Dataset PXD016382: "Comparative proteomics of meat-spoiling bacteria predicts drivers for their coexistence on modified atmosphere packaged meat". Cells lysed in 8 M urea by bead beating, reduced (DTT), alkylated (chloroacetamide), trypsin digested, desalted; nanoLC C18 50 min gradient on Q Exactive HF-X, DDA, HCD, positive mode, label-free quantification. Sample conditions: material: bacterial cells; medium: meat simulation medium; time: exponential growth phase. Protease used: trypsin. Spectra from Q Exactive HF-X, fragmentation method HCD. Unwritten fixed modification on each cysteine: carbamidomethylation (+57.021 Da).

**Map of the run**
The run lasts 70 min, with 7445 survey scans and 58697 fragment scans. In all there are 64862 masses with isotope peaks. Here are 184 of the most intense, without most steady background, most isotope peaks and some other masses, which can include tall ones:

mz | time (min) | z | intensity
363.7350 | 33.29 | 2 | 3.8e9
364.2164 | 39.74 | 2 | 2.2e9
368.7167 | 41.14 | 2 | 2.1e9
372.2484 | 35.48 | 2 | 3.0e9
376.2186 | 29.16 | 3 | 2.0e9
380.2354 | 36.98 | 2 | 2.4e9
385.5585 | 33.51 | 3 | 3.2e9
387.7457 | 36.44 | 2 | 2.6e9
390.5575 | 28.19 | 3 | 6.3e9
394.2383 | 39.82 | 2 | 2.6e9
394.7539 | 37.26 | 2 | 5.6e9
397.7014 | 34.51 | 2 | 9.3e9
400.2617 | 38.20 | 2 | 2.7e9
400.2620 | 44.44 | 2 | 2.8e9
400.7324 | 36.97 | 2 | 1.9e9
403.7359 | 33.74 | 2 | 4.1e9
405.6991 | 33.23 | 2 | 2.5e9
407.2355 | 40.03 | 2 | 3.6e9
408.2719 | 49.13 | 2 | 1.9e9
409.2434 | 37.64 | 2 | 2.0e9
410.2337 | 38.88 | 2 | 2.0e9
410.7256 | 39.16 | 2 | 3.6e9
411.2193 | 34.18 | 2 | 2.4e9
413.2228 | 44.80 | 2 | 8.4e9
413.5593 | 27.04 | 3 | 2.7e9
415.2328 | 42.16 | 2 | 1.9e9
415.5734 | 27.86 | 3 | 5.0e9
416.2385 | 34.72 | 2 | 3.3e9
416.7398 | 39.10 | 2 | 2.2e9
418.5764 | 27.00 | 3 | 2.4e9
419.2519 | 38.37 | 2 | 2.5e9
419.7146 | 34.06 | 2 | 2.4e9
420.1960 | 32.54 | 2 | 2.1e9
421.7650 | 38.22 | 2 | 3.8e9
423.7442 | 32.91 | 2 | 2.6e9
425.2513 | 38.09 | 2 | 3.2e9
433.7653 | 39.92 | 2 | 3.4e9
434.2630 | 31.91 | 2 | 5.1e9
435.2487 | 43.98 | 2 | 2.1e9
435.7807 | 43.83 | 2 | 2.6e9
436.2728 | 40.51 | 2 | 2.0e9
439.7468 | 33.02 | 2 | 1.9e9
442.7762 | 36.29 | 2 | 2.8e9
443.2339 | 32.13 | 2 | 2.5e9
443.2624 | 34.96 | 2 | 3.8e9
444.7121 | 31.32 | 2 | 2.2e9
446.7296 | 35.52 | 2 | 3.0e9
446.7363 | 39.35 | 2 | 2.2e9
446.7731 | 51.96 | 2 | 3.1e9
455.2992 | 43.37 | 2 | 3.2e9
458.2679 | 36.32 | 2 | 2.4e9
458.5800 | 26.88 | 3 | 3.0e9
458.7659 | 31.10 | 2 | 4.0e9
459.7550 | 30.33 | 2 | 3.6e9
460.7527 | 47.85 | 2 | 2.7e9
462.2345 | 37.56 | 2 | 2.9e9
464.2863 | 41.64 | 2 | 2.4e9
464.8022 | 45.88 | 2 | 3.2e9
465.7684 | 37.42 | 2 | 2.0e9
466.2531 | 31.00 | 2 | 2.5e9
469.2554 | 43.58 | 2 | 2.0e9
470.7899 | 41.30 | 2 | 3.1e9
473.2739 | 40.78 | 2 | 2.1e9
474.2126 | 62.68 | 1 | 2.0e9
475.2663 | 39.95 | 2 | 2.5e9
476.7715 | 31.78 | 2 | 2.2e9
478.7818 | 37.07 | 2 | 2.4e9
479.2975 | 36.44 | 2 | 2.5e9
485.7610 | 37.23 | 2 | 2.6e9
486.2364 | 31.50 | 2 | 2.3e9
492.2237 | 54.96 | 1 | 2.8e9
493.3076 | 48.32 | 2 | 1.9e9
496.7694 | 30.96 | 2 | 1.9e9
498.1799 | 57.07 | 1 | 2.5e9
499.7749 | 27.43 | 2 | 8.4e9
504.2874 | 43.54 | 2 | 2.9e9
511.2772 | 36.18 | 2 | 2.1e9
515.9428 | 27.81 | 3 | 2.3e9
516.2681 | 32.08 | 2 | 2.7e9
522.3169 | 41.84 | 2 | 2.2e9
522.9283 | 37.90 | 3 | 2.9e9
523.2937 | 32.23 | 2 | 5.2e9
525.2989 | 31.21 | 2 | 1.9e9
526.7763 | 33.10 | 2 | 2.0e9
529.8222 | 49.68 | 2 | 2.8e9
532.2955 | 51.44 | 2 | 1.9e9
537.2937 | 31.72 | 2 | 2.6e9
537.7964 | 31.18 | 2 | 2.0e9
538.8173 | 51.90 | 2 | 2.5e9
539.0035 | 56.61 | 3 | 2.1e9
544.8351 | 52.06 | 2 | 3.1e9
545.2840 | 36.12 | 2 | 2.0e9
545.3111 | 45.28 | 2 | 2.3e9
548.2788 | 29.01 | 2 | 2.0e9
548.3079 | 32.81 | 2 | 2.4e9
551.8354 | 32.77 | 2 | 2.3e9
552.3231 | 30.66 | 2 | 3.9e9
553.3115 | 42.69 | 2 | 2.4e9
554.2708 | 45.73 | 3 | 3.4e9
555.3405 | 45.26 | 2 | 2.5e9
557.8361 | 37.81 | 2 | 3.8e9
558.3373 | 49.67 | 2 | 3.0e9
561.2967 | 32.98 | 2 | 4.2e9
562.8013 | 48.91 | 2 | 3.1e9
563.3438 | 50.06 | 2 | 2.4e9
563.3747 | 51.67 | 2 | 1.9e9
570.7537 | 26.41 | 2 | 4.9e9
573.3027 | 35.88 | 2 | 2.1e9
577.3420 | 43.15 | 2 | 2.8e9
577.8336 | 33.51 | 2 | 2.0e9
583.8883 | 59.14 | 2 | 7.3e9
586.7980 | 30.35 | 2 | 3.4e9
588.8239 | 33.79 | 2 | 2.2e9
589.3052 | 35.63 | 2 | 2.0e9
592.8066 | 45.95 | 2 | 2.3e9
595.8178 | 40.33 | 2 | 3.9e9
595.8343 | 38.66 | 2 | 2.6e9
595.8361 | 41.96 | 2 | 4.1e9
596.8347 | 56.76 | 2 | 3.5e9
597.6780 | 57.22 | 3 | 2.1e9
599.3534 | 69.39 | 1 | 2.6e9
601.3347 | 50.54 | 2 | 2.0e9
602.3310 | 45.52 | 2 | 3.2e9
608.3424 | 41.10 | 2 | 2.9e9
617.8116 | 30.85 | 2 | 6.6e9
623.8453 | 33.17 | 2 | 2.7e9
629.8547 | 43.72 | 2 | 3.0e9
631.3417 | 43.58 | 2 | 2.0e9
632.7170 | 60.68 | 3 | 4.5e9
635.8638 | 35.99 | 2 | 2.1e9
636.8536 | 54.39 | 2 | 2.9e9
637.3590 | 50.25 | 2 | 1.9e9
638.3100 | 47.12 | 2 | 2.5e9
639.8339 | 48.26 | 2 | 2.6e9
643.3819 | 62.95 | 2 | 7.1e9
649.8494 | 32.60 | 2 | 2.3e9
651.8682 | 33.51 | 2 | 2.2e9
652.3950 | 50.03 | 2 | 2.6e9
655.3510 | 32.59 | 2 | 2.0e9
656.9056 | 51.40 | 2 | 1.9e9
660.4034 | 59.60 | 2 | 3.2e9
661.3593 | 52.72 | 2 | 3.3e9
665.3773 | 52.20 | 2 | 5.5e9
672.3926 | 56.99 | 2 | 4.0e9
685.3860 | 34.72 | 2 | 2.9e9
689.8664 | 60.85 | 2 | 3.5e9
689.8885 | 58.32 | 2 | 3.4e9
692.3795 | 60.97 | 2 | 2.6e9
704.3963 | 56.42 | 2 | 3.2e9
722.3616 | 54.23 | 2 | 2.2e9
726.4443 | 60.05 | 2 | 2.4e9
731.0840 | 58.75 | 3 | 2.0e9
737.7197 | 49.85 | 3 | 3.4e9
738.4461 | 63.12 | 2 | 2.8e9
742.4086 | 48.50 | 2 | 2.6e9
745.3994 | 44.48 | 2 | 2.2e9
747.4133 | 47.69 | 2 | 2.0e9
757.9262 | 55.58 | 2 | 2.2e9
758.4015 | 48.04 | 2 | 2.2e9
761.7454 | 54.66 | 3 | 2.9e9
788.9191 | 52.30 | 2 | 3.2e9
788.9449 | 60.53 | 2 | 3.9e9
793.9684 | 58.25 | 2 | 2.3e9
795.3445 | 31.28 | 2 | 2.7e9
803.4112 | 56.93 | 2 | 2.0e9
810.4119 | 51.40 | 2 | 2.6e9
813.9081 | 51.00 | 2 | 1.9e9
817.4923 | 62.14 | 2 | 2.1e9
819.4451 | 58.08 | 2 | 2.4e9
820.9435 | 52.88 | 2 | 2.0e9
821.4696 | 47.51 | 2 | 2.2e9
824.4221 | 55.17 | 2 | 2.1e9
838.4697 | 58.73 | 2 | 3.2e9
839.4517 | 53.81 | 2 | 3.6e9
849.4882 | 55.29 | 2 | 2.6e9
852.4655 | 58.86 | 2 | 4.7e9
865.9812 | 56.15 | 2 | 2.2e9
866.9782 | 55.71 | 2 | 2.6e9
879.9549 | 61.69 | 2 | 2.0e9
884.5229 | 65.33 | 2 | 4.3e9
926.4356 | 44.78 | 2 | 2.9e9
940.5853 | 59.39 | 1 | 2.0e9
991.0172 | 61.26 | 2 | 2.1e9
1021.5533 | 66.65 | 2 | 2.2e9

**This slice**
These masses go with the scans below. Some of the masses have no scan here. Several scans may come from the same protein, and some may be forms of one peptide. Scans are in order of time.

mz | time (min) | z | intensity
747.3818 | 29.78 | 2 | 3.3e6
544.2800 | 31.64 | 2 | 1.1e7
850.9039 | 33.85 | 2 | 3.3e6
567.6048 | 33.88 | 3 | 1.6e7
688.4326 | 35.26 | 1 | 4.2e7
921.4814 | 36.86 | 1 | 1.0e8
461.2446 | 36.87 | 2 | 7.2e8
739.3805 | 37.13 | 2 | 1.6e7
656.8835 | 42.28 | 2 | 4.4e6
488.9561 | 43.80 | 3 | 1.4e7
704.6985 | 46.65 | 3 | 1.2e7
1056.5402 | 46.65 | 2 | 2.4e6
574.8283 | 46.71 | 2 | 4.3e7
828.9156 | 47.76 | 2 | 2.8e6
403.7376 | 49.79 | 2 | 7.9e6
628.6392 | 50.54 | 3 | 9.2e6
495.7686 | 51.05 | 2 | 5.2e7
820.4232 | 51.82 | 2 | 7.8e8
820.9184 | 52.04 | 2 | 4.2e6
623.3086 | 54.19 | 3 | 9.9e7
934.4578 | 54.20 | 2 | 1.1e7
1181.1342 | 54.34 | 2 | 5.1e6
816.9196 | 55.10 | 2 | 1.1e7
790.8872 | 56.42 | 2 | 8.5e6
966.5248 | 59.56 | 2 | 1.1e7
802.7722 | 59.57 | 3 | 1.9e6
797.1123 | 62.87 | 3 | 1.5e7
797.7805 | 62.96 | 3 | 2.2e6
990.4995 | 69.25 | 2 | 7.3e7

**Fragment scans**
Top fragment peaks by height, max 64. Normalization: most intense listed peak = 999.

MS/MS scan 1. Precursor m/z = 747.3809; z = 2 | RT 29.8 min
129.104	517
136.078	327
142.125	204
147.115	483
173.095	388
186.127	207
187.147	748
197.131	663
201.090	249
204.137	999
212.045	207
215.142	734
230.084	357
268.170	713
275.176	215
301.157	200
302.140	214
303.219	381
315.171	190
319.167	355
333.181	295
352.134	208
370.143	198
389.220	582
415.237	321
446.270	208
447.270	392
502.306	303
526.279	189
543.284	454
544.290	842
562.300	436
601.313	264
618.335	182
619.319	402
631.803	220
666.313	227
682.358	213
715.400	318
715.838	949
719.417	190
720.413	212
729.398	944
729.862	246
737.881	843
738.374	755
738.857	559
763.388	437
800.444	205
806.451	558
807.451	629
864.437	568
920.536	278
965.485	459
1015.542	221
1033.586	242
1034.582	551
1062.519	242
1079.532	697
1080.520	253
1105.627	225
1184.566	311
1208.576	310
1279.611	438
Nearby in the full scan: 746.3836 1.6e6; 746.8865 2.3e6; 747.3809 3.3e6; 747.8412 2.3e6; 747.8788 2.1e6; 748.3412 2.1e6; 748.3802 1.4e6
Peak identities:
- 129.104: y1-H2O
- 147.115: y1
- 187.147: a2
- 197.131: b2-H2O
- 215.142: b2
- 268.170: b3-H2O
- 275.176: y2
- 302.140: int. TAE
- 389.220: y3
- 502.306: y4
- 631.803: y11-NH3(2+)
- 738.374: precursor-H2O(2+)
- 763.388: y6
- 864.437: y7
- 965.485: y8
- 1079.532: y9
- 1208.576: y10
- 1279.611: y11
Match: ITAENTTNM(ox)LNQK
Match confidence: very strong
Protein: L,D-TPase catalytic domain-containing protein (BTBSAS_40101, A0A2X0QY02)

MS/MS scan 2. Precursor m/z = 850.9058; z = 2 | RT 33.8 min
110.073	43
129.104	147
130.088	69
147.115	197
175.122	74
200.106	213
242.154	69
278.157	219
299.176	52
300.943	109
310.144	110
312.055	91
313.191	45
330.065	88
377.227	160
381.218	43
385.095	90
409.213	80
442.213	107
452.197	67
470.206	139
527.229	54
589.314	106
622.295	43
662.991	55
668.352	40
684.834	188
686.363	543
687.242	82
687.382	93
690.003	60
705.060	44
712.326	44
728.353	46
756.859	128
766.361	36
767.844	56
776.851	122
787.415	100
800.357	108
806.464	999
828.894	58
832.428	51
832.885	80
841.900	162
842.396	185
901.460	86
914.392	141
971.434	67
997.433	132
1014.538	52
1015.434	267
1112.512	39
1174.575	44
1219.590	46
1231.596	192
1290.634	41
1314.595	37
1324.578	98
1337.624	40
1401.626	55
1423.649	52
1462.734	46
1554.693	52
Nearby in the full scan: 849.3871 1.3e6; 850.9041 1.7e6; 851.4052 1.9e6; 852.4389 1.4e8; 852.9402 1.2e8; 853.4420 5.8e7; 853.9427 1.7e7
Peak identities:
- 110.073: H immonium
- 129.104: y1-H2O
- 130.088: y1-NH3
- 147.115: y1
- 278.157: y2
- 310.144: int. PPD
- 377.227: y3
- 409.213: int. PPDV
- 442.213: a5
- 452.197: b5-H2O
- 470.206: b5
- 527.229: b6
- 589.314: y5
- 668.352: y6-H2O
- 684.834: y12(2+)
- 686.363: y6
- 712.326: b14(2+)
- 728.353: y13(2+)
- 756.859: y14(2+)
- 787.415: y7
- 841.900: precursor-H2O(2+)
- 842.396: precursor-NH3(2+)
- 901.460: y8
- 914.392: b9
- 997.433: b10-H2O
- 1014.538: y9
- 1015.434: b10
- 1174.575: y10
- 1231.596: y11
- 1324.578: b13
- 1423.649: b14
- 1554.693: b15
Match: TSGSHGCINTPPDVMK
Match confidence: very strong
Protein: L,D-TPase catalytic domain-containing protein (BTBSAS_40101, A0A2X0QY02)

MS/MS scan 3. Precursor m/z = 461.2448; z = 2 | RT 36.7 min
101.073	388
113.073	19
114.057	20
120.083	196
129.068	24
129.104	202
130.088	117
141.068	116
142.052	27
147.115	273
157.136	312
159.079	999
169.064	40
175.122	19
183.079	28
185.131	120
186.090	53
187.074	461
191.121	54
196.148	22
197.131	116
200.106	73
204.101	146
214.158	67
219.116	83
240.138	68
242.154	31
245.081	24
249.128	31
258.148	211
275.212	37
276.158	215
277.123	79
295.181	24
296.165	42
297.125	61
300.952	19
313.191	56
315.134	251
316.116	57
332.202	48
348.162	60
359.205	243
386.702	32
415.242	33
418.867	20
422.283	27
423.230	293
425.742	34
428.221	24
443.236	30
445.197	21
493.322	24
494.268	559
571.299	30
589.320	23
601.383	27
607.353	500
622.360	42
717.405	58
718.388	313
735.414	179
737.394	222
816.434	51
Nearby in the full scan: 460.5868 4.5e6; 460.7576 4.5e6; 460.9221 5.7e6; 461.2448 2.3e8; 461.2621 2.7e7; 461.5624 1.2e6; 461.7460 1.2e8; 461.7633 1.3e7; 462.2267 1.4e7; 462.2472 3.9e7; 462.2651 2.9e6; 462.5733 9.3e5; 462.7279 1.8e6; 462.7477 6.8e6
Peak identities:
- 101.073: Q immonium
- 120.083: F immonium
- 129.104: y1-H2O
- 130.088: y1-NH3
- 147.115: y1
- 157.136: int. IA-CO
- 159.079: a2
- 169.064: b2-H2O
- 185.131: int. IA
- 187.074: b2
- 191.121: int. AF-CO
- 200.106: int. AQ
- 214.158: int. QI-CO
- 219.116: int. AF
- 242.154: int. QI
- 249.128: int. FE-CO
- 258.148: y2-H2O
- 276.158: y2
- 277.123: int. FE
- 297.125: b3-H2O
- 313.191: int. AQI
- 315.134: b3
- 332.202: int. IAF
- 348.162: int. AFE
- 359.205: y6-H2O(2+)
- 423.230: y3
- 428.221: b4
- 494.268: y4
- 607.353: y5
- 717.405: y6-H2O
- 718.388: y6-NH3
- 735.414: y6
Match: DAQIAFEK
Match confidence: very strong
Protein: DNA-directed RNA polymerase subunit epsilon (rnpZA, A0A1D2KQ32)

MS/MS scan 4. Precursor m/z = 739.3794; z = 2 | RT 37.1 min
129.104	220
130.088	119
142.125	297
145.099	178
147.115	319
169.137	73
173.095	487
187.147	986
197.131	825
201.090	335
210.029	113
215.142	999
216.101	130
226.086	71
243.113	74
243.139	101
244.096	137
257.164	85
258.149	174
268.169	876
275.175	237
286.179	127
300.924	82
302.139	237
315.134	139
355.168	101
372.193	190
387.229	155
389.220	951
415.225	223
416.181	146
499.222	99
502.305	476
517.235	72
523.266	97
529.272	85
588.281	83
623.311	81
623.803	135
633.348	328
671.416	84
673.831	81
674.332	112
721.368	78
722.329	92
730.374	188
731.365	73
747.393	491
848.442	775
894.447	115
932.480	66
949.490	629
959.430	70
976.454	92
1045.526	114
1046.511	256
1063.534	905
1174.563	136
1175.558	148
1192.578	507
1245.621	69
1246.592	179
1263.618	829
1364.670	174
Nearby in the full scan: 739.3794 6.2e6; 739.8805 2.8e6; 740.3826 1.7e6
Relative to scan 1, the neutral mass is about 16.00 Da lighter. Recurring here: scan 1's b2, y1, y2, y3 and y4. Shifted by that mass: that scan's y6 to 747.393, y7 to 848.442, y8 to 949.490, y9 to 1063.534, y10 to 1192.578.
Peak identities:
- 129.104: y1-H2O
- 130.088: y1-NH3
- 145.099: int. TA-CO
- 147.115: y1
- 173.095: int. TA
- 187.147: a2
- 197.131: b2-H2O
- 201.090: int. AE
- 215.142: b2
- 216.101: int. NT
- 226.086: int. EN-H2O
- 243.113: int. NQ
- 244.096: int. EN
- 257.164: y2-H2O
- 258.149: y2-NH3
- 268.169: b3-H2O
- 275.175: y2
- 286.179: b3
- 302.139: int. TAE
- 315.134: int. AEN
- 372.193: y3-NH3
- 387.229: a4
- 389.220: y3
- 415.225: b4
- 416.181: int. TAEN
- 502.305: y4
- 523.266: y9-H2O(2+)
- 529.272: b5
- 588.281: y10-NH3(2+)
- 623.311: y11-H2O(2+)
- 623.803: y11-NH3(2+)
- 633.348: y5
- 673.831: y12-H2O(2+)
- 674.332: y12-H2O(2+) 13C
- 730.374: precursor-H2O(2+)
- 731.365: b7
- 747.393: y6
- 848.442: y7
- 949.490: y8
- 959.430: b9-NH3
- 976.454: b9
- 1045.526: y9-H2O
- 1046.511: y9-NH3
- 1063.534: y9
- 1174.563: y10-H2O
- 1175.558: y10-NH3
- 1192.578: y10
- 1246.592: y11-NH3
- 1263.618: y11
- 1364.670: y12
Match: ITAENTTNMLNQK
Match confidence: very strong
Protein: L,D-TPase catalytic domain-containing protein (BTBSAS_40101, A0A2X0QY02)

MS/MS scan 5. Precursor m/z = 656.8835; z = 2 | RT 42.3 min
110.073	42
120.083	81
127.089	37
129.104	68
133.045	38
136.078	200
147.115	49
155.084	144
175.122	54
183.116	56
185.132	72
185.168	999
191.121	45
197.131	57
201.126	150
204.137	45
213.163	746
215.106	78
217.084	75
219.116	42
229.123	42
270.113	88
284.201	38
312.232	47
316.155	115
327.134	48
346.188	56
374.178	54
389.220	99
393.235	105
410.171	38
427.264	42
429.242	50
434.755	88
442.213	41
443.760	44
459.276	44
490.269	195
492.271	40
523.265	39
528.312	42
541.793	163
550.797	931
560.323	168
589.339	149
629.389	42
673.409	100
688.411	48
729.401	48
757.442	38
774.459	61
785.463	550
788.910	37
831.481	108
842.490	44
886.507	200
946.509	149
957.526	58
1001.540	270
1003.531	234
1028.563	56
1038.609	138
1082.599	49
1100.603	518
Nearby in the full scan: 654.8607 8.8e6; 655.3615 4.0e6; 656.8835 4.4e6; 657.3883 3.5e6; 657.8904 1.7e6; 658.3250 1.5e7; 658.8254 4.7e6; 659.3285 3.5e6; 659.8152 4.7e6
Peak identities:
- 129.104: y1-H2O
- 147.115: y1
- 185.168: a2
- 197.131: int. PV
- 201.126: y2-NH3
- 213.163: b2
- 215.106: int. VD
- 217.084: int. DT
- 312.232: b3
- 316.155: int. VDT
- 389.220: y4
- 393.235: y8(2+)
- 427.264: b4
- 434.755: y9-H2O(2+)
- 443.760: y9(2+)
- 490.269: y5
- 492.271: y10-H2O(2+)
- 528.312: b5
- 589.339: y6
- 688.411: y7
- 785.463: y8
- 886.507: y9
- 1001.540: y10
- 1082.599: y11-H2O
- 1100.603: y11
Match: LVVDTPVVTGNAK
Match confidence: strong
Protein: L,D-TPase catalytic domain-containing protein (BTBSAS_40101, A0A2X0QY02)
Looks chimeric with: LVPGDGTITINGR, 2+, precursor 656.87. Ions: y1 175.122, y3 346.188, y4 459.276, y5 560.323, y6 673.409, y7 774.459, y8 831.481, y9 946.509, y10 1003.531

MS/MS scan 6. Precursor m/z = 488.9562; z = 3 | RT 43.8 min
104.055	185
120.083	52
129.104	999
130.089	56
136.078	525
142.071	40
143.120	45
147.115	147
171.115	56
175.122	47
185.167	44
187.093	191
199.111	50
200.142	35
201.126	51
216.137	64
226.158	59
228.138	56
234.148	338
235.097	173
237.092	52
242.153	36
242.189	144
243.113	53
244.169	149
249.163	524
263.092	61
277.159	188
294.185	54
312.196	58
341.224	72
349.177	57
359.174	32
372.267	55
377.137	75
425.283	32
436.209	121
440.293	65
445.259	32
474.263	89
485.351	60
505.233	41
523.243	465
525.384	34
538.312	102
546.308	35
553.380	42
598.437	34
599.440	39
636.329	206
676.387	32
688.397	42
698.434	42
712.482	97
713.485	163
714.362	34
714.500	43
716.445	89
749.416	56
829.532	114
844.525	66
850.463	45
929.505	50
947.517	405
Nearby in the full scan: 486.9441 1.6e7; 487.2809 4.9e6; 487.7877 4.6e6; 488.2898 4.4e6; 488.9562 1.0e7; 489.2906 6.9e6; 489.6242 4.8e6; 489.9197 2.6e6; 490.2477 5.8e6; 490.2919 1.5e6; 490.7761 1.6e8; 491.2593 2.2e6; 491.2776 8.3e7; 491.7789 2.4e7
Peak identities:
- 129.104: y1-H2O
- 130.089: y1-NH3
- 136.078: Y immonium
- 147.115: y1
- 171.115: int. PT-CO
- 199.111: int. PT
- 201.126: int. LS
- 216.137: y2-H2O
- 226.158: int. KP
- 234.148: y2
- 242.189: int. IK
- 249.163: a2
- 277.159: b2
- 294.185: int. PTL-H2O
- 312.196: int. PTL
- 349.177: y3
- 377.137: int. SSDS
- 425.283: int. PTLL
- 436.209: y4
- 440.293: int. IKPT
- 474.263: y9(2+)
- 505.233: y5-H2O
- 523.243: y5
- 538.312: y10(2+)
- 636.329: y6
- 676.387: y12(2+)
- 698.434: b6-H2O
- 716.445: b6
- 749.416: y7
- 829.532: b7
- 850.463: y8
- 929.505: y9-H2O
- 947.517: y9
Match: LYIKPTLLSSDSK
Match confidence: very strong
Protein: L,D-TPase catalytic domain-containing protein (BTBSAS_40101, A0A2X0QY02)

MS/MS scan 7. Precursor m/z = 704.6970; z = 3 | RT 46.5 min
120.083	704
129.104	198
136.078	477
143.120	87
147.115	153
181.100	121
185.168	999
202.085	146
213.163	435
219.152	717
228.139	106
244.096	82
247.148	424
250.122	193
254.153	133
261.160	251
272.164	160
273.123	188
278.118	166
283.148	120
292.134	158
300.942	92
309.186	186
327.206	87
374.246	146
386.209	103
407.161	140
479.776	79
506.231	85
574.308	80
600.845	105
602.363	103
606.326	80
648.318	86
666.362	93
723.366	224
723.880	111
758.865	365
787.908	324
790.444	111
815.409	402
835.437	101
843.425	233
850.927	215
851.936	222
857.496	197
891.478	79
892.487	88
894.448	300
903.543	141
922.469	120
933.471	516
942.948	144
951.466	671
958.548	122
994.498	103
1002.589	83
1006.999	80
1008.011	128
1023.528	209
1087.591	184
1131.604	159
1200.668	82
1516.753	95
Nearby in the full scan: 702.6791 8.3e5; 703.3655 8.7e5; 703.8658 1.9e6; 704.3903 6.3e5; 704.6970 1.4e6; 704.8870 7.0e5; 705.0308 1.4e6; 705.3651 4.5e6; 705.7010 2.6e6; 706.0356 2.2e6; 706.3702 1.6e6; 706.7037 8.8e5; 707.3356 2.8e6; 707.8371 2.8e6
Peak identities:
- 120.083: F immonium
- 129.104: y1-H2O
- 136.078: Y immonium
- 147.115: y1
- 219.152: a2
- 247.148: b2
- 479.776: y8(2+)
- 600.845: y10(2+)
- 666.362: y11(2+)
- 787.908: y13(2+)
- 843.425: y14-NH3(2+)
- 851.936: y14(2+)
- 857.496: y7
- 933.471: y15(2+)
- 958.548: y8
- 1006.999: y16(2+)
- 1087.591: y9
- 1200.668: y10
Match: VFYQENMIETPLRENTK
Match confidence: very strong
Protein: DNA-directed RNA polymerase subunit epsilon (rnpZA, A0A1D2KQ32)
Looks chimeric with: VLNSAIANAEHNYDLDINK, 3+, precursor 705.37. Ions: b2 213.163, y2 261.160, b3 327.206, y3 374.246, y5 602.363, y8 994.498

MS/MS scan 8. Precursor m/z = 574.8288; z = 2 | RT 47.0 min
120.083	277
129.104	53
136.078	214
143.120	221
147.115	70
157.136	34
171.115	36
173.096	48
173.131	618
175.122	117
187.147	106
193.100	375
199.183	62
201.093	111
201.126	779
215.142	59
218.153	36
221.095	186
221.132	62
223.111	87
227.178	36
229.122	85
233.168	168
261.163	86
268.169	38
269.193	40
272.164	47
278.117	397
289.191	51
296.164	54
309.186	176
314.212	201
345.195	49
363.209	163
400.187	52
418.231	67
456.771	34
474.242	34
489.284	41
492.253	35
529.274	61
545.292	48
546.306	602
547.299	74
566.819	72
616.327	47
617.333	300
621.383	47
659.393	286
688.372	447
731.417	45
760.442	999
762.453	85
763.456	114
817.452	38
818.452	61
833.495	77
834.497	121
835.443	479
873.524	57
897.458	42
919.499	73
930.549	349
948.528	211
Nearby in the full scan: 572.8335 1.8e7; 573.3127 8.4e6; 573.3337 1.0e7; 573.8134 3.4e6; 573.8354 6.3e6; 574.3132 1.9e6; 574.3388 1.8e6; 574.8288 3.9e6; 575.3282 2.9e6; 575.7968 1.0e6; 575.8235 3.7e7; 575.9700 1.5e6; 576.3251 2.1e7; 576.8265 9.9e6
Peak identities:
- 120.083: F immonium
- 129.104: y1-H2O
- 147.115: y1
- 173.131: a2
- 201.126: b2
- 218.153: y2
- 272.164: y3-NH3
- 289.191: y3
- 314.212: b3
- 400.187: int. AAQE
- 418.231: y4
- 529.274: y5-NH3
- 617.333: y6
- 688.372: y7
- 731.417: b7
- 835.443: y8
- 948.528: y9
Match: SLLFAAQEAAK
Match confidence: very strong
Protein: Enoyl-[acyl-carrier-protein] reductase FabL (CNY62_10305, A0A1D2KIT2)
Looks chimeric with: GYGITLGNSLR, 2+, precursor 575.82. Ions: y1 175.122, b2 221.095, b3 278.117, y4 489.284, b5 492.253, y5 546.306, y6 659.393, y7 760.442, y8 873.524, y9 930.549

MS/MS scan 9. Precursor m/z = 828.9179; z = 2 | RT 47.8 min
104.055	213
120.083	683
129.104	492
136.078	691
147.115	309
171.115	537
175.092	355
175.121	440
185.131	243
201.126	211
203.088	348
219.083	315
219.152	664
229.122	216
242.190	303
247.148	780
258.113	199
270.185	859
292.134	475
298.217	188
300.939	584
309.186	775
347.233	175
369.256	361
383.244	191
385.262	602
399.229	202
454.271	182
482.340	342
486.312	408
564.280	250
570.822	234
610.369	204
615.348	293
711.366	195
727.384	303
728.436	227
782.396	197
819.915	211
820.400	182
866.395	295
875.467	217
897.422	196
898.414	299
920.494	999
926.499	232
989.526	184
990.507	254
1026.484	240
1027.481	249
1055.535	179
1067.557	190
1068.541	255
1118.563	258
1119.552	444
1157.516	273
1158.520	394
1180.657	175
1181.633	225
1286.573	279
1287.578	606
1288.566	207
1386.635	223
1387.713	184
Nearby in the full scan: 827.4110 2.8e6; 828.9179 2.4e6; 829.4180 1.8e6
Peak identities:
- 104.055: M immonium
- 120.083: F immonium
- 136.078: Y immonium
- 175.121: y1
- 219.152: a2
- 247.148: b2
- 385.262: y3
- 486.312: y4
- 615.348: y5
- 728.436: y6
- 820.400: precursor-NH3(2+)
- 990.507: y8
- 1119.552: y9
Match: VFYQEN(deam)M(ox)IETPLR
Match confidence: moderate
Other candidates: VFYQENM(ox)IETPLR selected as M+1 (very weak)
Protein: DNA-directed RNA polymerase subunit epsilon (rnpZA, A0A1D2KQ32)

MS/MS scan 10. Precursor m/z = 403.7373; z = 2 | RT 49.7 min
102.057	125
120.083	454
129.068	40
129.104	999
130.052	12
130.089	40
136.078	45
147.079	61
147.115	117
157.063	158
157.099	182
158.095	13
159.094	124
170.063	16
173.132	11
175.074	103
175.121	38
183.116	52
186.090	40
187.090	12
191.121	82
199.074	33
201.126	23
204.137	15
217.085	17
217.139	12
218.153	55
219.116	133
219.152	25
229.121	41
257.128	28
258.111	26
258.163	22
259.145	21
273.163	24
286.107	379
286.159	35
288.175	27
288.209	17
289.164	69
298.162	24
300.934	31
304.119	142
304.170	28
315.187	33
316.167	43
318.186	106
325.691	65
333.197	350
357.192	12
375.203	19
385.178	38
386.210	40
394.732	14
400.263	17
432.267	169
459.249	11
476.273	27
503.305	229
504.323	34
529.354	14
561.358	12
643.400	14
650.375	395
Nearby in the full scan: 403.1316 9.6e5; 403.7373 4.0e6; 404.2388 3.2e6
Peak identities:
- 120.083: F immonium
- 129.104: a2
- 130.089: y1-NH3
- 147.115: y1
- 157.099: b2
- 159.094: W immonium
- 191.121: int. FA-CO
- 219.116: int. FA
- 286.159: b3-H2O
- 304.170: b3
- 315.187: y2-H2O
- 316.167: y2-NH3
- 318.186: int. VFA
- 325.691: y5(2+)
- 333.197: y2
- 394.732: precursor-H2O(2+)
- 432.267: y3
- 503.305: y4
- 650.375: y5
Match: GVFAVWK
Match confidence: very strong
Protein: L,D-TPase catalytic domain-containing protein (BTBSAS_40101, A0A2X0QY02)

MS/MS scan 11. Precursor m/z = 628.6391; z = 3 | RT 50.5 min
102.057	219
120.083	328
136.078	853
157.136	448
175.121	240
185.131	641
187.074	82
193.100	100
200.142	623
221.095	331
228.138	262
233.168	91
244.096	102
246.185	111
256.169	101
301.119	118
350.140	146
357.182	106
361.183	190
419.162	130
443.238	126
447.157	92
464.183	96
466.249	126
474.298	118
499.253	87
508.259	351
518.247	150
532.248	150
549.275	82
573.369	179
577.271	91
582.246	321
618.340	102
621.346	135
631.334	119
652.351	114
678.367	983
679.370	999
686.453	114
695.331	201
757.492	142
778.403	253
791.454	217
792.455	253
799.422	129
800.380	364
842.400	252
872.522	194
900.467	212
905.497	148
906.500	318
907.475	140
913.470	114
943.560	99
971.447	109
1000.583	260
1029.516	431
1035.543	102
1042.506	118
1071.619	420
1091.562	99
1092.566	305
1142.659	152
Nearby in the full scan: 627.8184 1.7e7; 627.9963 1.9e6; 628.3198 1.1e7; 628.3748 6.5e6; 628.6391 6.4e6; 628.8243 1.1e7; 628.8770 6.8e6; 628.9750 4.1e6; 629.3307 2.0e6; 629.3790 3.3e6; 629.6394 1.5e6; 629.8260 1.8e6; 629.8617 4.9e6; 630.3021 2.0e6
Peak identities:
- 102.057: E immonium
- 120.083: F immonium
- 136.078: Y immonium
- 175.121: y1
- 357.182: int. NIE
- 466.249: b4
- 518.247: y4-CH4SO
- 582.246: y4
- 631.334: y5-CH4SO
- 695.331: y5
- 778.403: y6-CH4SO
- 800.380: b7
- 842.400: y6
- 913.470: b8
- 971.447: y7
- 1042.506: b9
Match: LTNHGYNIEFIEM(ox)MR
Match confidence: weak
Other candidates: LTNHGYNIEFIEMM(ox)R (weak)
Protein: DNA-directed RNA polymerase subunit epsilon (rnpZA, A0A1D2KQ32)
Looks chimeric with: YGENLGLFGER, 2+, precursor 627.82. Ions: b2 221.095, b3 350.140, b4 464.183, y4 508.259, b5 577.271, y5 621.346, y6 678.367, y7 791.454, y8 905.497, y10 1091.562

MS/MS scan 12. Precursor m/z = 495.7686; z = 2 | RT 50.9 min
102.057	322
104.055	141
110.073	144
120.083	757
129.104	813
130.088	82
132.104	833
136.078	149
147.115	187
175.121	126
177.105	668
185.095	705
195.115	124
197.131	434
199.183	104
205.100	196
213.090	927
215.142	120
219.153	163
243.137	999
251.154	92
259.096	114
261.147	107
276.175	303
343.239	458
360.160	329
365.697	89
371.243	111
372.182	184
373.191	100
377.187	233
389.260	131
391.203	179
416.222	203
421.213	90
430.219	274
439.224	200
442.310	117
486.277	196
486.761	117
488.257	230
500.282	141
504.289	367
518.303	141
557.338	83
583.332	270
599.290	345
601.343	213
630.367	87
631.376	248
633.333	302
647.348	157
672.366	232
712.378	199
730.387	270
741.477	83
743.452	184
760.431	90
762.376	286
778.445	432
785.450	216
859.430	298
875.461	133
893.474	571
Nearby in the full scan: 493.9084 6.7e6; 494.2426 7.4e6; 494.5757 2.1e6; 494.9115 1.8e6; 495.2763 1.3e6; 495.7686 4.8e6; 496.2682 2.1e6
Peak identities:
- 102.057: E immonium
- 120.083: F immonium
- 132.104: y1
- 185.095: a2
- 213.090: b2
- 243.137: y2-H2O
- 259.096: int. EE
- 261.147: y2
- 276.175: int. FK
- 360.160: b3
- 365.697: b6(2+)
- 372.182: y3-H2O
- 389.260: int. FKL
- 391.203: int. DFK
- 421.213: b7-H2O(2+)
- 430.219: b7(2+)
- 486.761: precursor-H2O(2+)
- 488.257: b4
- 500.282: int. KLEE
- 504.289: int. DFKL
- 518.303: int. FKLE
- 583.332: b5-H2O
- 601.343: b5
- 631.376: y5
- 712.378: b6-H2O
- 730.387: b6
- 760.431: y6-H2O
- 778.445: y6
- 859.430: b7
- 875.461: y7-H2O
- 893.474: y7
Match: PDFKLEEI
Match confidence: very strong
Protein: DNA-directed RNA polymerase subunit epsilon (rnpZA, A0A1D2KQ32)

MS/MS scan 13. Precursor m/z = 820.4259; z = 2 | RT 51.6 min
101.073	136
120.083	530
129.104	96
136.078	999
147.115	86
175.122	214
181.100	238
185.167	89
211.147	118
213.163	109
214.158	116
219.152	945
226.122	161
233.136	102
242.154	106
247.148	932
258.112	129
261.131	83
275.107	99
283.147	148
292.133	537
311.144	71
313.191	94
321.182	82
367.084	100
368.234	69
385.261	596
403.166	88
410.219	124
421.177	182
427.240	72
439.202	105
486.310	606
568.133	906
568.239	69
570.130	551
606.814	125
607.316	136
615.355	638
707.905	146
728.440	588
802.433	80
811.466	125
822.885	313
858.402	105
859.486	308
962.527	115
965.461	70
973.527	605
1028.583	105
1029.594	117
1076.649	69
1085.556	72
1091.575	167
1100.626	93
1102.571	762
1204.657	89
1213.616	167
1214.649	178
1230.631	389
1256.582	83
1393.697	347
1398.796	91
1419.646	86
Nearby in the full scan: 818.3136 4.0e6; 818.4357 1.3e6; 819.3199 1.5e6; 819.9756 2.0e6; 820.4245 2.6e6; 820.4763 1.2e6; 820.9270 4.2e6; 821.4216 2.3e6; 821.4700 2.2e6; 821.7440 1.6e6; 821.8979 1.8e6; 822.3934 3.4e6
Compared with scan 7, this peptide measures about 472.23 Da lighter. Shared peaks include scan 7's b2. Moved by the same mass: that scan's y7 to 385.261 (y3 here), y8 to 486.310 (y4 here), y9 to 615.355 (y5 here), y10 to 728.440 (y6 here).
Peak identities:
- 101.073: Q immonium
- 120.083: F immonium
- 136.078: Y immonium
- 175.122: y1
- 211.147: int. PL
- 219.152: a2
- 247.148: b2
- 258.112: int. QE
- 283.147: int. FY-CO
- 292.133: int. YQ
- 311.144: int. FY
- 368.234: y3-NH3
- 385.261: y3
- 439.202: int. FYQ
- 486.310: y4
- 606.814: y10-H2O(2+)
- 607.316: y10-H2O(2+) 13C
- 615.355: y5
- 728.440: y6
- 859.486: y7
- 973.527: y8
- 1102.571: y9
- 1213.616: y10-NH3
- 1230.631: y10
- 1393.697: y11
Match: VFYQENMIETPLR
Match confidence: very strong
Protein: DNA-directed RNA polymerase subunit epsilon (rnpZA, A0A1D2KQ32)
Looks chimeric with: EAYGIVLAPQYSGFSTQSYHSR, 3+, precursor 821.07. Ions: b4 421.177, y8 965.461, y11 1256.582, y12 1419.646

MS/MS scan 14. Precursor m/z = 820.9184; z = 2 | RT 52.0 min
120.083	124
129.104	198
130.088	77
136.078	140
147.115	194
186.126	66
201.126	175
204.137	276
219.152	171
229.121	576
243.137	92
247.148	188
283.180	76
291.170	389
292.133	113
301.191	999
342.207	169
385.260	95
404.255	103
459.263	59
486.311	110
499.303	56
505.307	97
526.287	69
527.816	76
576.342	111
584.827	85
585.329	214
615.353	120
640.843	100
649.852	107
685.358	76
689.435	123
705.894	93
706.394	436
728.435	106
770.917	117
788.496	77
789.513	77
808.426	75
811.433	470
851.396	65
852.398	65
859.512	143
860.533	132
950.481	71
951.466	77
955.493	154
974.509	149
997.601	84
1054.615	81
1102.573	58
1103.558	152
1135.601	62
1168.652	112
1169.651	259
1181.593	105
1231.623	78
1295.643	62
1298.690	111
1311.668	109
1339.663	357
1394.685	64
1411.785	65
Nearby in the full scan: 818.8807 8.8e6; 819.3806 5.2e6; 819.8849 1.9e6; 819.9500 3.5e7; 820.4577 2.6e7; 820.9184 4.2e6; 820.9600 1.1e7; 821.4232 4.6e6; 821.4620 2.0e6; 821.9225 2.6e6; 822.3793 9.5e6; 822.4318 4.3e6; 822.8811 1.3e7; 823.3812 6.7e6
Compared with scan 13, the neutral mass is about 0.99 Da heavier. Shared peaks include that scan's b2, y3, y4, y5 and y6. Shifted by that mass: scan 13's y8 to 974.509, y9 to 1103.558, y10 to 1231.623, y11 to 1394.685.
Peak identities:
- 120.083: F immonium
- 136.078: Y immonium
- 219.152: a2
- 247.148: b2
- 385.260: y3
- 486.311: y4
- 615.353: y5
- 728.435: y6
- 974.509: y8
- 1103.558: y9
- 1231.623: y10
- 1394.685: y11
Match: VFYQEN(deam)MIETPLR
Match confidence: strong
Protein: DNA-directed RNA polymerase subunit epsilon (rnpZA, A0A1D2KQ32)

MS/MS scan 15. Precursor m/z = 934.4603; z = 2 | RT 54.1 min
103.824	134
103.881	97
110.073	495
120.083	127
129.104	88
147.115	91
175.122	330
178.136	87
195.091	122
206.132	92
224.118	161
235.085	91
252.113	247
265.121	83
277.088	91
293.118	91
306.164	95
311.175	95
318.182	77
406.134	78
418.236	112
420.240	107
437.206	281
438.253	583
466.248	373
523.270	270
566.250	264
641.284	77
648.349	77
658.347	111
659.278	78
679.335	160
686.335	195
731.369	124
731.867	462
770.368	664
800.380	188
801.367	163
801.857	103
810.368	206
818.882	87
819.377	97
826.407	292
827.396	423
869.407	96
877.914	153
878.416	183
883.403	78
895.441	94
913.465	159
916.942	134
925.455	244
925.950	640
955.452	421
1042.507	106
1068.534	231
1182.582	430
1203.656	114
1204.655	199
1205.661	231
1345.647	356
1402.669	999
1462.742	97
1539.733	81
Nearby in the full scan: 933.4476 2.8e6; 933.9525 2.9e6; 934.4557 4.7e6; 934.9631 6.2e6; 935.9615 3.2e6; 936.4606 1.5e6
Peak identities:
- 110.073: H immonium
- 120.083: F immonium
- 175.122: y1
- 195.091: int. HG
- 224.118: int. NH-CO
- 252.113: int. NH
- 306.164: y2
- 311.175: b3-H2O
- 437.206: y3
- 438.253: a4
- 466.248: b4
- 523.270: b5
- 566.250: y4
- 679.335: y5
- 686.335: b6
- 770.368: y12(2+)
- 800.380: b7
- 818.882: y13-NH3(2+)
- 819.377: y13-NH3(2+) 13C
- 826.407: y6
- 827.396: y13(2+)
- 869.407: y14-NH3(2+)
- 877.914: y14(2+)
- 878.416: y14(2+) 13C
- 913.465: b8
- 925.455: precursor-H2O(2+)
- 925.950: precursor-NH3(2+)
- 955.452: y7
- 1042.507: b9
- 1068.534: y8
- 1182.582: y9
- 1345.647: y10
- 1402.669: y11
- 1539.733: y12
Match: LTNHGYNIEFIEMMR
Match confidence: very strong
Protein: DNA-directed RNA polymerase subunit epsilon (rnpZA, A0A1D2KQ32)

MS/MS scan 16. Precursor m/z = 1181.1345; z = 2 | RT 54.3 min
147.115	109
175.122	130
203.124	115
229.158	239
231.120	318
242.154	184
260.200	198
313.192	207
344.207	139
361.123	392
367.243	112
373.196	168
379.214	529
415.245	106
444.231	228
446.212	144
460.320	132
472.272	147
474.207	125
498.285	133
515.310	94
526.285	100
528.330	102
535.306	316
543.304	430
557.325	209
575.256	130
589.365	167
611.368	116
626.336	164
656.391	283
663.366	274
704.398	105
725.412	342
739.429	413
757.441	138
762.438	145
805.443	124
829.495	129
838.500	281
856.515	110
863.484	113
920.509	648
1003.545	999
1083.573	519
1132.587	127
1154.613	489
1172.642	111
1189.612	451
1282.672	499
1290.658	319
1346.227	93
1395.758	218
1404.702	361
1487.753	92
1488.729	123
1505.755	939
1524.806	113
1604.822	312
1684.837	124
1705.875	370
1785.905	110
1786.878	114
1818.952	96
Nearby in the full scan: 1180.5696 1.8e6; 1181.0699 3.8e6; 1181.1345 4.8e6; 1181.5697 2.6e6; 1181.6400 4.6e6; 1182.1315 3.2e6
Peak identities:
- 147.115: y1
- 203.124: a2
- 231.120: b2
- 242.154: int. LQ
- 260.200: y2
- 313.192: int. LQA
- 344.207: b3
- 373.196: int. MLQ
- 444.231: int. MLQA
- 460.320: y4
- 515.310: a5
- 543.304: b5
- 589.365: y5
- 656.391: b6
- 704.398: y6
- 739.429: b7-H2O
- 757.441: b7
- 805.443: y7
- 838.500: b8-H2O
- 856.515: b8
- 1003.545: y9
- 1132.587: y10
- 1172.642: b11
- 1189.612: y11
- 1290.658: y12
- 1404.702: y13
- 1487.753: y14-H2O
- 1488.729: y14-NH3
- 1505.755: y14
- 1604.822: y15
- 1705.875: y16
- 1818.952: y17
Match: VMLQALTVTNTGEPTTDETVLK
Match confidence: very strong
Protein: L,D-TPase catalytic domain-containing protein (BTBSAS_40101, A0A2X0QY02)

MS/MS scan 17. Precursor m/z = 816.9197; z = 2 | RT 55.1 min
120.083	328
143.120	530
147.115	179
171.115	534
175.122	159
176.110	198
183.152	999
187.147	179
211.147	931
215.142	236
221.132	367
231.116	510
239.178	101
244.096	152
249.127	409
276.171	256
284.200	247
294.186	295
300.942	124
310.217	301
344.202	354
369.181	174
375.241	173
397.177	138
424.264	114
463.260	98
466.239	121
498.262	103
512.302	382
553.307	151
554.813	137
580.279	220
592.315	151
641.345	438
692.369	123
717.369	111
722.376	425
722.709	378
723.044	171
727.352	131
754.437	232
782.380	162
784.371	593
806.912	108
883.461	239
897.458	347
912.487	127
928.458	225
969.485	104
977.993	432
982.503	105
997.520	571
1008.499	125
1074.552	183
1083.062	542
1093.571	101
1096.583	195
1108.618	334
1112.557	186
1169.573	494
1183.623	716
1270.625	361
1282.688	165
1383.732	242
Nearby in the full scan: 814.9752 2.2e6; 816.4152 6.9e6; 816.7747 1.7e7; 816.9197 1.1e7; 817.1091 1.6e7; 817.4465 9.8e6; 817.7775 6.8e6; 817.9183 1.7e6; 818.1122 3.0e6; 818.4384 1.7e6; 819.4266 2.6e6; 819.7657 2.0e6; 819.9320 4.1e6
Peak identities:
- 120.083: F immonium
- 147.115: y1
- 221.132: a2
- 231.116: b2-H2O
- 249.127: b2
- 294.186: y2
- 344.202: b3-H2O
- 463.260: b4
- 466.239: y4
- 580.279: y5
- 717.369: b7-H2O
- 727.352: y6
- 784.371: y7
- 897.458: y8
- 1008.499: y9-NH3
- 1112.557: y10
- 1169.573: y11
- 1270.625: y12
Match: FTLTGSQLGFNGDFK selected as M+1
Match confidence: very strong
Protein: L,D-TPase catalytic domain-containing protein (BTBSAS_40101, A0A2X0QY02)

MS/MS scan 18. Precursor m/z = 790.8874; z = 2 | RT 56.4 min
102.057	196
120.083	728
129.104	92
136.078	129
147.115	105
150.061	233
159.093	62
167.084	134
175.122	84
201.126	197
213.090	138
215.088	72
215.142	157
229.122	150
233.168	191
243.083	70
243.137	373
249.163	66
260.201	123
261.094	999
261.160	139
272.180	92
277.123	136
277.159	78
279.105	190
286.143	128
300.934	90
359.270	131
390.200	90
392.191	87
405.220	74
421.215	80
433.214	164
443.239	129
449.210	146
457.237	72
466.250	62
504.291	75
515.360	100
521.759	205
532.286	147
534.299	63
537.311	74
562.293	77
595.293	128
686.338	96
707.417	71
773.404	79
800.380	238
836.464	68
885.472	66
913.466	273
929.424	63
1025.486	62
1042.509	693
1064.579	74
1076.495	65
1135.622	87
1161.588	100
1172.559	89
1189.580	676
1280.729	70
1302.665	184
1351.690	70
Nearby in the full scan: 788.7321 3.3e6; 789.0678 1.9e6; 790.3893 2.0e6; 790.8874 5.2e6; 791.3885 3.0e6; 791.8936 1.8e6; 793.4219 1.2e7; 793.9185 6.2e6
Against scan 15, this peptide measures about 287.15 Da lighter. Shared peaks include scan 15's b4, b6, b7, b8 and b9. Moved by the same mass: that scan's y3 to 150.061 (y1 here), y4 to 279.105 (y2 here), y5 to 392.191 (y3 here).
Peak identities:
- 102.057: E immonium
- 120.083: F immonium
- 136.078: Y immonium
- 150.061: y1
- 215.142: b2
- 243.137: int. IE
- 261.094: y2-H2O
- 277.123: int. EF
- 279.105: y2
- 392.191: y3
- 457.237: b8(2+)
- 466.250: b4
- 521.759: b9(2+)
- 595.293: b10(2+)
- 686.338: b6
- 800.380: b7
- 885.472: a8
- 913.466: b8
- 1025.486: b9-NH3
- 1042.509: b9
- 1161.588: a10
- 1172.559: b10-NH3
- 1189.580: b10
- 1302.665: b11
Match: LTNHGYNIEFIEM
Match confidence: very strong
Protein: DNA-directed RNA polymerase subunit epsilon (rnpZA, A0A1D2KQ32)

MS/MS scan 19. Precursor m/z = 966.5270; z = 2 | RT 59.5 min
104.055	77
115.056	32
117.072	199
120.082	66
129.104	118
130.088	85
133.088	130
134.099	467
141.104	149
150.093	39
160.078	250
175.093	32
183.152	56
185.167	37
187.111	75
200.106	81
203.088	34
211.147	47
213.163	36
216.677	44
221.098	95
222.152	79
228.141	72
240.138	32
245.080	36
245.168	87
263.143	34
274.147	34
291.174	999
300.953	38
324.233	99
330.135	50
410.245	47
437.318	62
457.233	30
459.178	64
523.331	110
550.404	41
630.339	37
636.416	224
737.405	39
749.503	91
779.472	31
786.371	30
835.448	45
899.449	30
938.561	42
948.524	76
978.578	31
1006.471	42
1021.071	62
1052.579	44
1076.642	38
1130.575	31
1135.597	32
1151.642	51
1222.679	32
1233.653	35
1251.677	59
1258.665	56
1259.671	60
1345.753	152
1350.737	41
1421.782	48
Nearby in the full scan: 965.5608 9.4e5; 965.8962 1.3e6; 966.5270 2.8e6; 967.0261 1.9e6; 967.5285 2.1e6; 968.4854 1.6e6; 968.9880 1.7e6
Peak identities: none made
Match: no reliable match

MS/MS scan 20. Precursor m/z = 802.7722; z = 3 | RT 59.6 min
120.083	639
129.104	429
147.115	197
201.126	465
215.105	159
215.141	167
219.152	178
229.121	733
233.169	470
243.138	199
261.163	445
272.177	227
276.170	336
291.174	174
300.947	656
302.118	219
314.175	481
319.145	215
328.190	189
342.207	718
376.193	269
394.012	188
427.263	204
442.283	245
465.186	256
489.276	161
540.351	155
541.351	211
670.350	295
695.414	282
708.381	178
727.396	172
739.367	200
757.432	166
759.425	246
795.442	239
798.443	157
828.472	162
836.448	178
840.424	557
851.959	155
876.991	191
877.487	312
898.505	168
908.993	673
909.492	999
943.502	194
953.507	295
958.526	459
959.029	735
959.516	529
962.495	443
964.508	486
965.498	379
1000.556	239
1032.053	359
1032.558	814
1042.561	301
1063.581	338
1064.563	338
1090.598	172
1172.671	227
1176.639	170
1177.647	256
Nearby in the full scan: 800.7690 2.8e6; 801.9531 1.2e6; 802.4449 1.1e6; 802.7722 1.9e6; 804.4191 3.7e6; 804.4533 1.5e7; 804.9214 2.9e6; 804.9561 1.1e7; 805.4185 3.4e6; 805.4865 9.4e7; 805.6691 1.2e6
Peak identities:
- 120.083: F immonium
- 129.104: y1-H2O
- 147.115: y1
- 201.126: a2
- 229.121: b2
- 342.207: b3
- 376.193: int. DIF
- 489.276: b4
- 759.425: y14(2+)
- 851.959: y16(2+)
- 898.505: y8-CH4SO
- 962.495: y8
- 1000.556: y19-CH4SO(2+)
- 1032.558: y19(2+)
- 1090.598: y9
Match: LDIFVN(deam)NAASGVLKPVM(ox)ELTEK selected as M+1
Match confidence: moderate
Other candidates: LDIFVNN(deam)AASGVLKPVM(ox)ELTEK selected as M+1 (very weak)
Protein: Enoyl-[acyl-carrier-protein] reductase FabL (CNY62_10305, A0A1D2KIT2)

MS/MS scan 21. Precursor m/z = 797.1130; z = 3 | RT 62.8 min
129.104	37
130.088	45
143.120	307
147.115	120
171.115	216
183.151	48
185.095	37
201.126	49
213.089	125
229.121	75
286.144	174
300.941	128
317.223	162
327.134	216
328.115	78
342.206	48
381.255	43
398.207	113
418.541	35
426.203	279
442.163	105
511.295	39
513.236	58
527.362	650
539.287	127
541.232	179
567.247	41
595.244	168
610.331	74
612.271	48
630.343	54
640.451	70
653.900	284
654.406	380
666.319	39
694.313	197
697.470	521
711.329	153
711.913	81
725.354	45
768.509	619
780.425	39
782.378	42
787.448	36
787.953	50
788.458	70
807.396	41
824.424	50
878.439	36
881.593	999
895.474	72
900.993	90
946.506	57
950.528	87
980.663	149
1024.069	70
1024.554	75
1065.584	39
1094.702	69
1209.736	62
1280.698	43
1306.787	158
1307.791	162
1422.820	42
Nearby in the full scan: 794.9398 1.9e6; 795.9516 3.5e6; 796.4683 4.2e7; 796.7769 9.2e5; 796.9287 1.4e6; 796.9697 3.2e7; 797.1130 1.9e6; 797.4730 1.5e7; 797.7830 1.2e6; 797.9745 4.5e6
Peak identities:
- 129.104: y1-H2O
- 130.088: y1-NH3
- 147.115: y1
- 201.126: a2
- 229.121: b2
- 342.206: b3
- 900.993: y17(2+)
- 946.506: y8
- 950.528: y18(2+)
- 1024.069: y19(2+)
Match: LDIFVNNAASGVLKPVMELTEK selected as M+1
Match confidence: moderate
Protein: Enoyl-[acyl-carrier-protein] reductase FabL (CNY62_10305, A0A1D2KIT2), if the peptide is right

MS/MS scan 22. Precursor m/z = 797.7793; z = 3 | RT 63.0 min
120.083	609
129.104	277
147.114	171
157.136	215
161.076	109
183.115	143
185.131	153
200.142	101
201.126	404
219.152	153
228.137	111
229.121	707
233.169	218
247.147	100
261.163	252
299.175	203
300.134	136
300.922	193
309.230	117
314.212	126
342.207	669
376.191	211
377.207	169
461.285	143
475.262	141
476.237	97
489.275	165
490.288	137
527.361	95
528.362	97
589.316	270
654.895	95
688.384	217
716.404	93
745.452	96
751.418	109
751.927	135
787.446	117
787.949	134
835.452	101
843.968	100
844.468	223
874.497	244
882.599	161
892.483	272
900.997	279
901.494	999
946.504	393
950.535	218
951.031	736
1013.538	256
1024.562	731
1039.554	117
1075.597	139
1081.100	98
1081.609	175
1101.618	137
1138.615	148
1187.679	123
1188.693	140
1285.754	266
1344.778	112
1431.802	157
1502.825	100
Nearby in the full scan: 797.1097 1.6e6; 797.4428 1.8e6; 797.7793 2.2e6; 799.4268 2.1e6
Peak identities:
- 120.083: F immonium
- 129.104: y1-H2O
- 147.114: y1
- 201.126: a2
- 229.121: b2
- 314.212: a3
- 342.207: b3
- 376.191: int. DIF
- 377.207: y3
- 475.262: int. DIFV
- 489.275: b4
- 490.288: y4
- 751.418: y14(2+)
- 835.452: y16-NH3(2+)
- 843.968: y16(2+)
- 844.468: y16(2+) 13C
- 892.483: y17-H2O(2+)
- 901.494: y17(2+)
- 946.504: y8
- 951.031: y18(2+)
- 1024.562: y19(2+)
- 1081.100: y20(2+)
- 1081.609: y20(2+) 13C
- 1138.615: y21(2+)
- 1187.679: y10
- 1188.693: y10 13C
Match: LDIFVN(deam)NAASGVLKPVMELTEK selected as M+2
Match confidence: moderate
Other candidates: LDIFVNN(deam)AASGVLKPVMELTEK selected as M+2 (very weak)
Protein: Enoyl-[acyl-carrier-protein] reductase FabL (CNY62_10305, A0A1D2KIT2)

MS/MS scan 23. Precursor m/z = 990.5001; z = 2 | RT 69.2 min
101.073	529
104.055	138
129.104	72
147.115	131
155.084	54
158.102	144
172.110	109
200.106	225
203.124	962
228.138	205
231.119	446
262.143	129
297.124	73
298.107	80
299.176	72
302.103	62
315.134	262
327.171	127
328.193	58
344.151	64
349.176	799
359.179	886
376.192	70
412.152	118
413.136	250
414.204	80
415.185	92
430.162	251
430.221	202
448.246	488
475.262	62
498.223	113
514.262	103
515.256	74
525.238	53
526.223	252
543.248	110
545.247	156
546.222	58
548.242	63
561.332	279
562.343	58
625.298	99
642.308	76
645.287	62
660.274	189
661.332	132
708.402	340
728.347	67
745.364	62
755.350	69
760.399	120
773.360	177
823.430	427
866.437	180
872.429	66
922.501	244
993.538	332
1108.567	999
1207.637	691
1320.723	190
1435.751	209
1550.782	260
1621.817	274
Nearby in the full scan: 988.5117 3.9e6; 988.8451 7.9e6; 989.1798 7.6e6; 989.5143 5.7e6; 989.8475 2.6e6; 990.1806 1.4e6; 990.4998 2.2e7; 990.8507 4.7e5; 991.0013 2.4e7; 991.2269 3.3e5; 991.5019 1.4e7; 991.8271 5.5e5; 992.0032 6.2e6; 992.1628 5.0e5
Peak identities:
- 101.073: Q immonium
- 104.055: M immonium
- 129.104: y1-H2O
- 147.115: y1
- 172.110: int. QA-CO
- 200.106: int. QA
- 203.124: a2
- 228.138: int. VQ
- 231.119: b2
- 262.143: y2
- 299.176: int. VQA
- 302.103: int. ADD
- 315.134: int. QAD
- 328.193: int. DLV
- 344.151: int. DDL
- 349.176: y3
- 359.179: b3
- 376.192: int. DFL
- 414.204: int. VQAD
- 415.185: int. ADDL
- 430.162: int. QADD
- 430.221: b4
- 448.246: y4
- 475.262: int. VDFL
- 545.247: b5
- 561.332: y5
- 660.274: b6
- 708.402: y6
- 745.364: a7
- 755.350: b7-H2O
- 773.360: b7
- 823.430: y7
- 866.437: y16-H2O(2+)
- 872.429: b8
- 922.501: y8
- 993.538: y9
- 1108.567: y10
- 1207.637: y11
- 1320.723: y12
- 1435.751: y13
- 1550.782: y14
- 1621.817: y15
Match: MVQADDLVDAVDFLVSDK
Match confidence: very strong
Protein: Enoyl-[acyl-carrier-protein] reductase FabL (CNY62_10305, A0A1D2KIT2)

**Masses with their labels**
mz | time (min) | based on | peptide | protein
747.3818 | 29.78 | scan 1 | ITAENTTNM(ox)LNQK | L,D-TPase catalytic domain-containing protein (A0A2X0QY02)
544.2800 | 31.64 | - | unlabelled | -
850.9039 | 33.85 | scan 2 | TSGSHGCINTPPDVMK | L,D-TPase catalytic domain-containing protein (A0A2X0QY02)
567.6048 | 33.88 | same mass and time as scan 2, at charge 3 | TSGSHGCINTPPDVMK | L,D-TPase catalytic domain-containing protein (A0A2X0QY02)
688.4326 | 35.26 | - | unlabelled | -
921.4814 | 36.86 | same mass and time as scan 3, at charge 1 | DAQIAFEK | rnpZA
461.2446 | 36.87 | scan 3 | DAQIAFEK | rnpZA
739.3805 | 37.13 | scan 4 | ITAENTTNMLNQK | L,D-TPase catalytic domain-containing protein (A0A2X0QY02)
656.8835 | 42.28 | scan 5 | LVVDTPVVTGNAK | L,D-TPase catalytic domain-containing protein (A0A2X0QY02)
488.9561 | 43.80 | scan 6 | LYIKPTLLSSDSK | L,D-TPase catalytic domain-containing protein (A0A2X0QY02)
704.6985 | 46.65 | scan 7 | VFYQENMIETPLRENTK | rnpZA
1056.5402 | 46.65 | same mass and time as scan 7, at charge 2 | VFYQENMIETPLRENTK | rnpZA
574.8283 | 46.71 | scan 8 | SLLFAAQEAAK | Enoyl-[acyl-carrier-protein] reductase FabL (A0A1D2KIT2)
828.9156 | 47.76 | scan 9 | VFYQEN(deam)M(ox)IETPLR (uncertain) | rnpZA
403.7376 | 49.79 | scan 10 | GVFAVWK | L,D-TPase catalytic domain-containing protein (A0A2X0QY02)
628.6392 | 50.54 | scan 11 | LTNHGYNIEFIEM(ox)MR (site uncertain) | rnpZA
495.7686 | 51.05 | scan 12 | PDFKLEEI | rnpZA
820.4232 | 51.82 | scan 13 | VFYQENMIETPLR | rnpZA
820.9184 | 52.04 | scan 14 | VFYQEN(deam)MIETPLR | rnpZA
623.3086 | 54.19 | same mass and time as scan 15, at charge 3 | LTNHGYNIEFIEMMR | rnpZA
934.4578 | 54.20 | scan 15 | LTNHGYNIEFIEMMR | rnpZA
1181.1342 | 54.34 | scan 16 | VMLQALTVTNTGEPTTDETVLK | L,D-TPase catalytic domain-containing protein (A0A2X0QY02)
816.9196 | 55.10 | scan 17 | FTLTGSQLGFNGDFK selected as M+1 | L,D-TPase catalytic domain-containing protein (A0A2X0QY02)
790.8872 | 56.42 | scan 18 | LTNHGYNIEFIEM | rnpZA
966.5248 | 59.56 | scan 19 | unlabelled | -
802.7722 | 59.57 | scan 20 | LDIFVN(deam)NAASGVLKPVM(ox)ELTEK selected as M+1 (uncertain) | Enoyl-[acyl-carrier-protein] reductase FabL (A0A1D2KIT2)
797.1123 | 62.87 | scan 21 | LDIFVNNAASGVLKPVMELTEK selected as M+1 (uncertain) | Enoyl-[acyl-carrier-protein] reductase FabL (A0A1D2KIT2), if the peptide is right
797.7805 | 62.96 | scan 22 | LDIFVN(deam)NAASGVLKPVMELTEK selected as M+2 (uncertain) | Enoyl-[acyl-carrier-protein] reductase FabL (A0A1D2KIT2)
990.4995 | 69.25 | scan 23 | MVQADDLVDAVDFLVSDK | Enoyl-[acyl-carrier-protein] reductase FabL (A0A1D2KIT2)

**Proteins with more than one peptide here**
- Scans 1, 2, 4, 5, 6, 10, 16 and 17: 7 peptides of L,D-TPase catalytic domain-containing protein (BTBSAS_40101, A0A2X0QY02). These scans cover residues 73-87, 112-124, 191-203, 234-255, 353-365, 373-379 and 424-439 of its 454 residues.
- Scans 3, 7, 9, 11, 12, 13, 14, 15 and 18: 6 peptides of DNA-directed RNA polymerase subunit epsilon (rnpZA, A0A1D2KQ32). These scans cover residues 5-21, 37-59 and 62-69 of its 69 residues.
- Scans 8, 20, 22 and 23: 3 peptides of Enoyl-[acyl-carrier-protein] reductase FabL (CNY62_10305, A0A1D2KIT2). These scans cover residues 81-102, 114-124 and 213-230 of its 250 residues. Scan 21 may belong here too.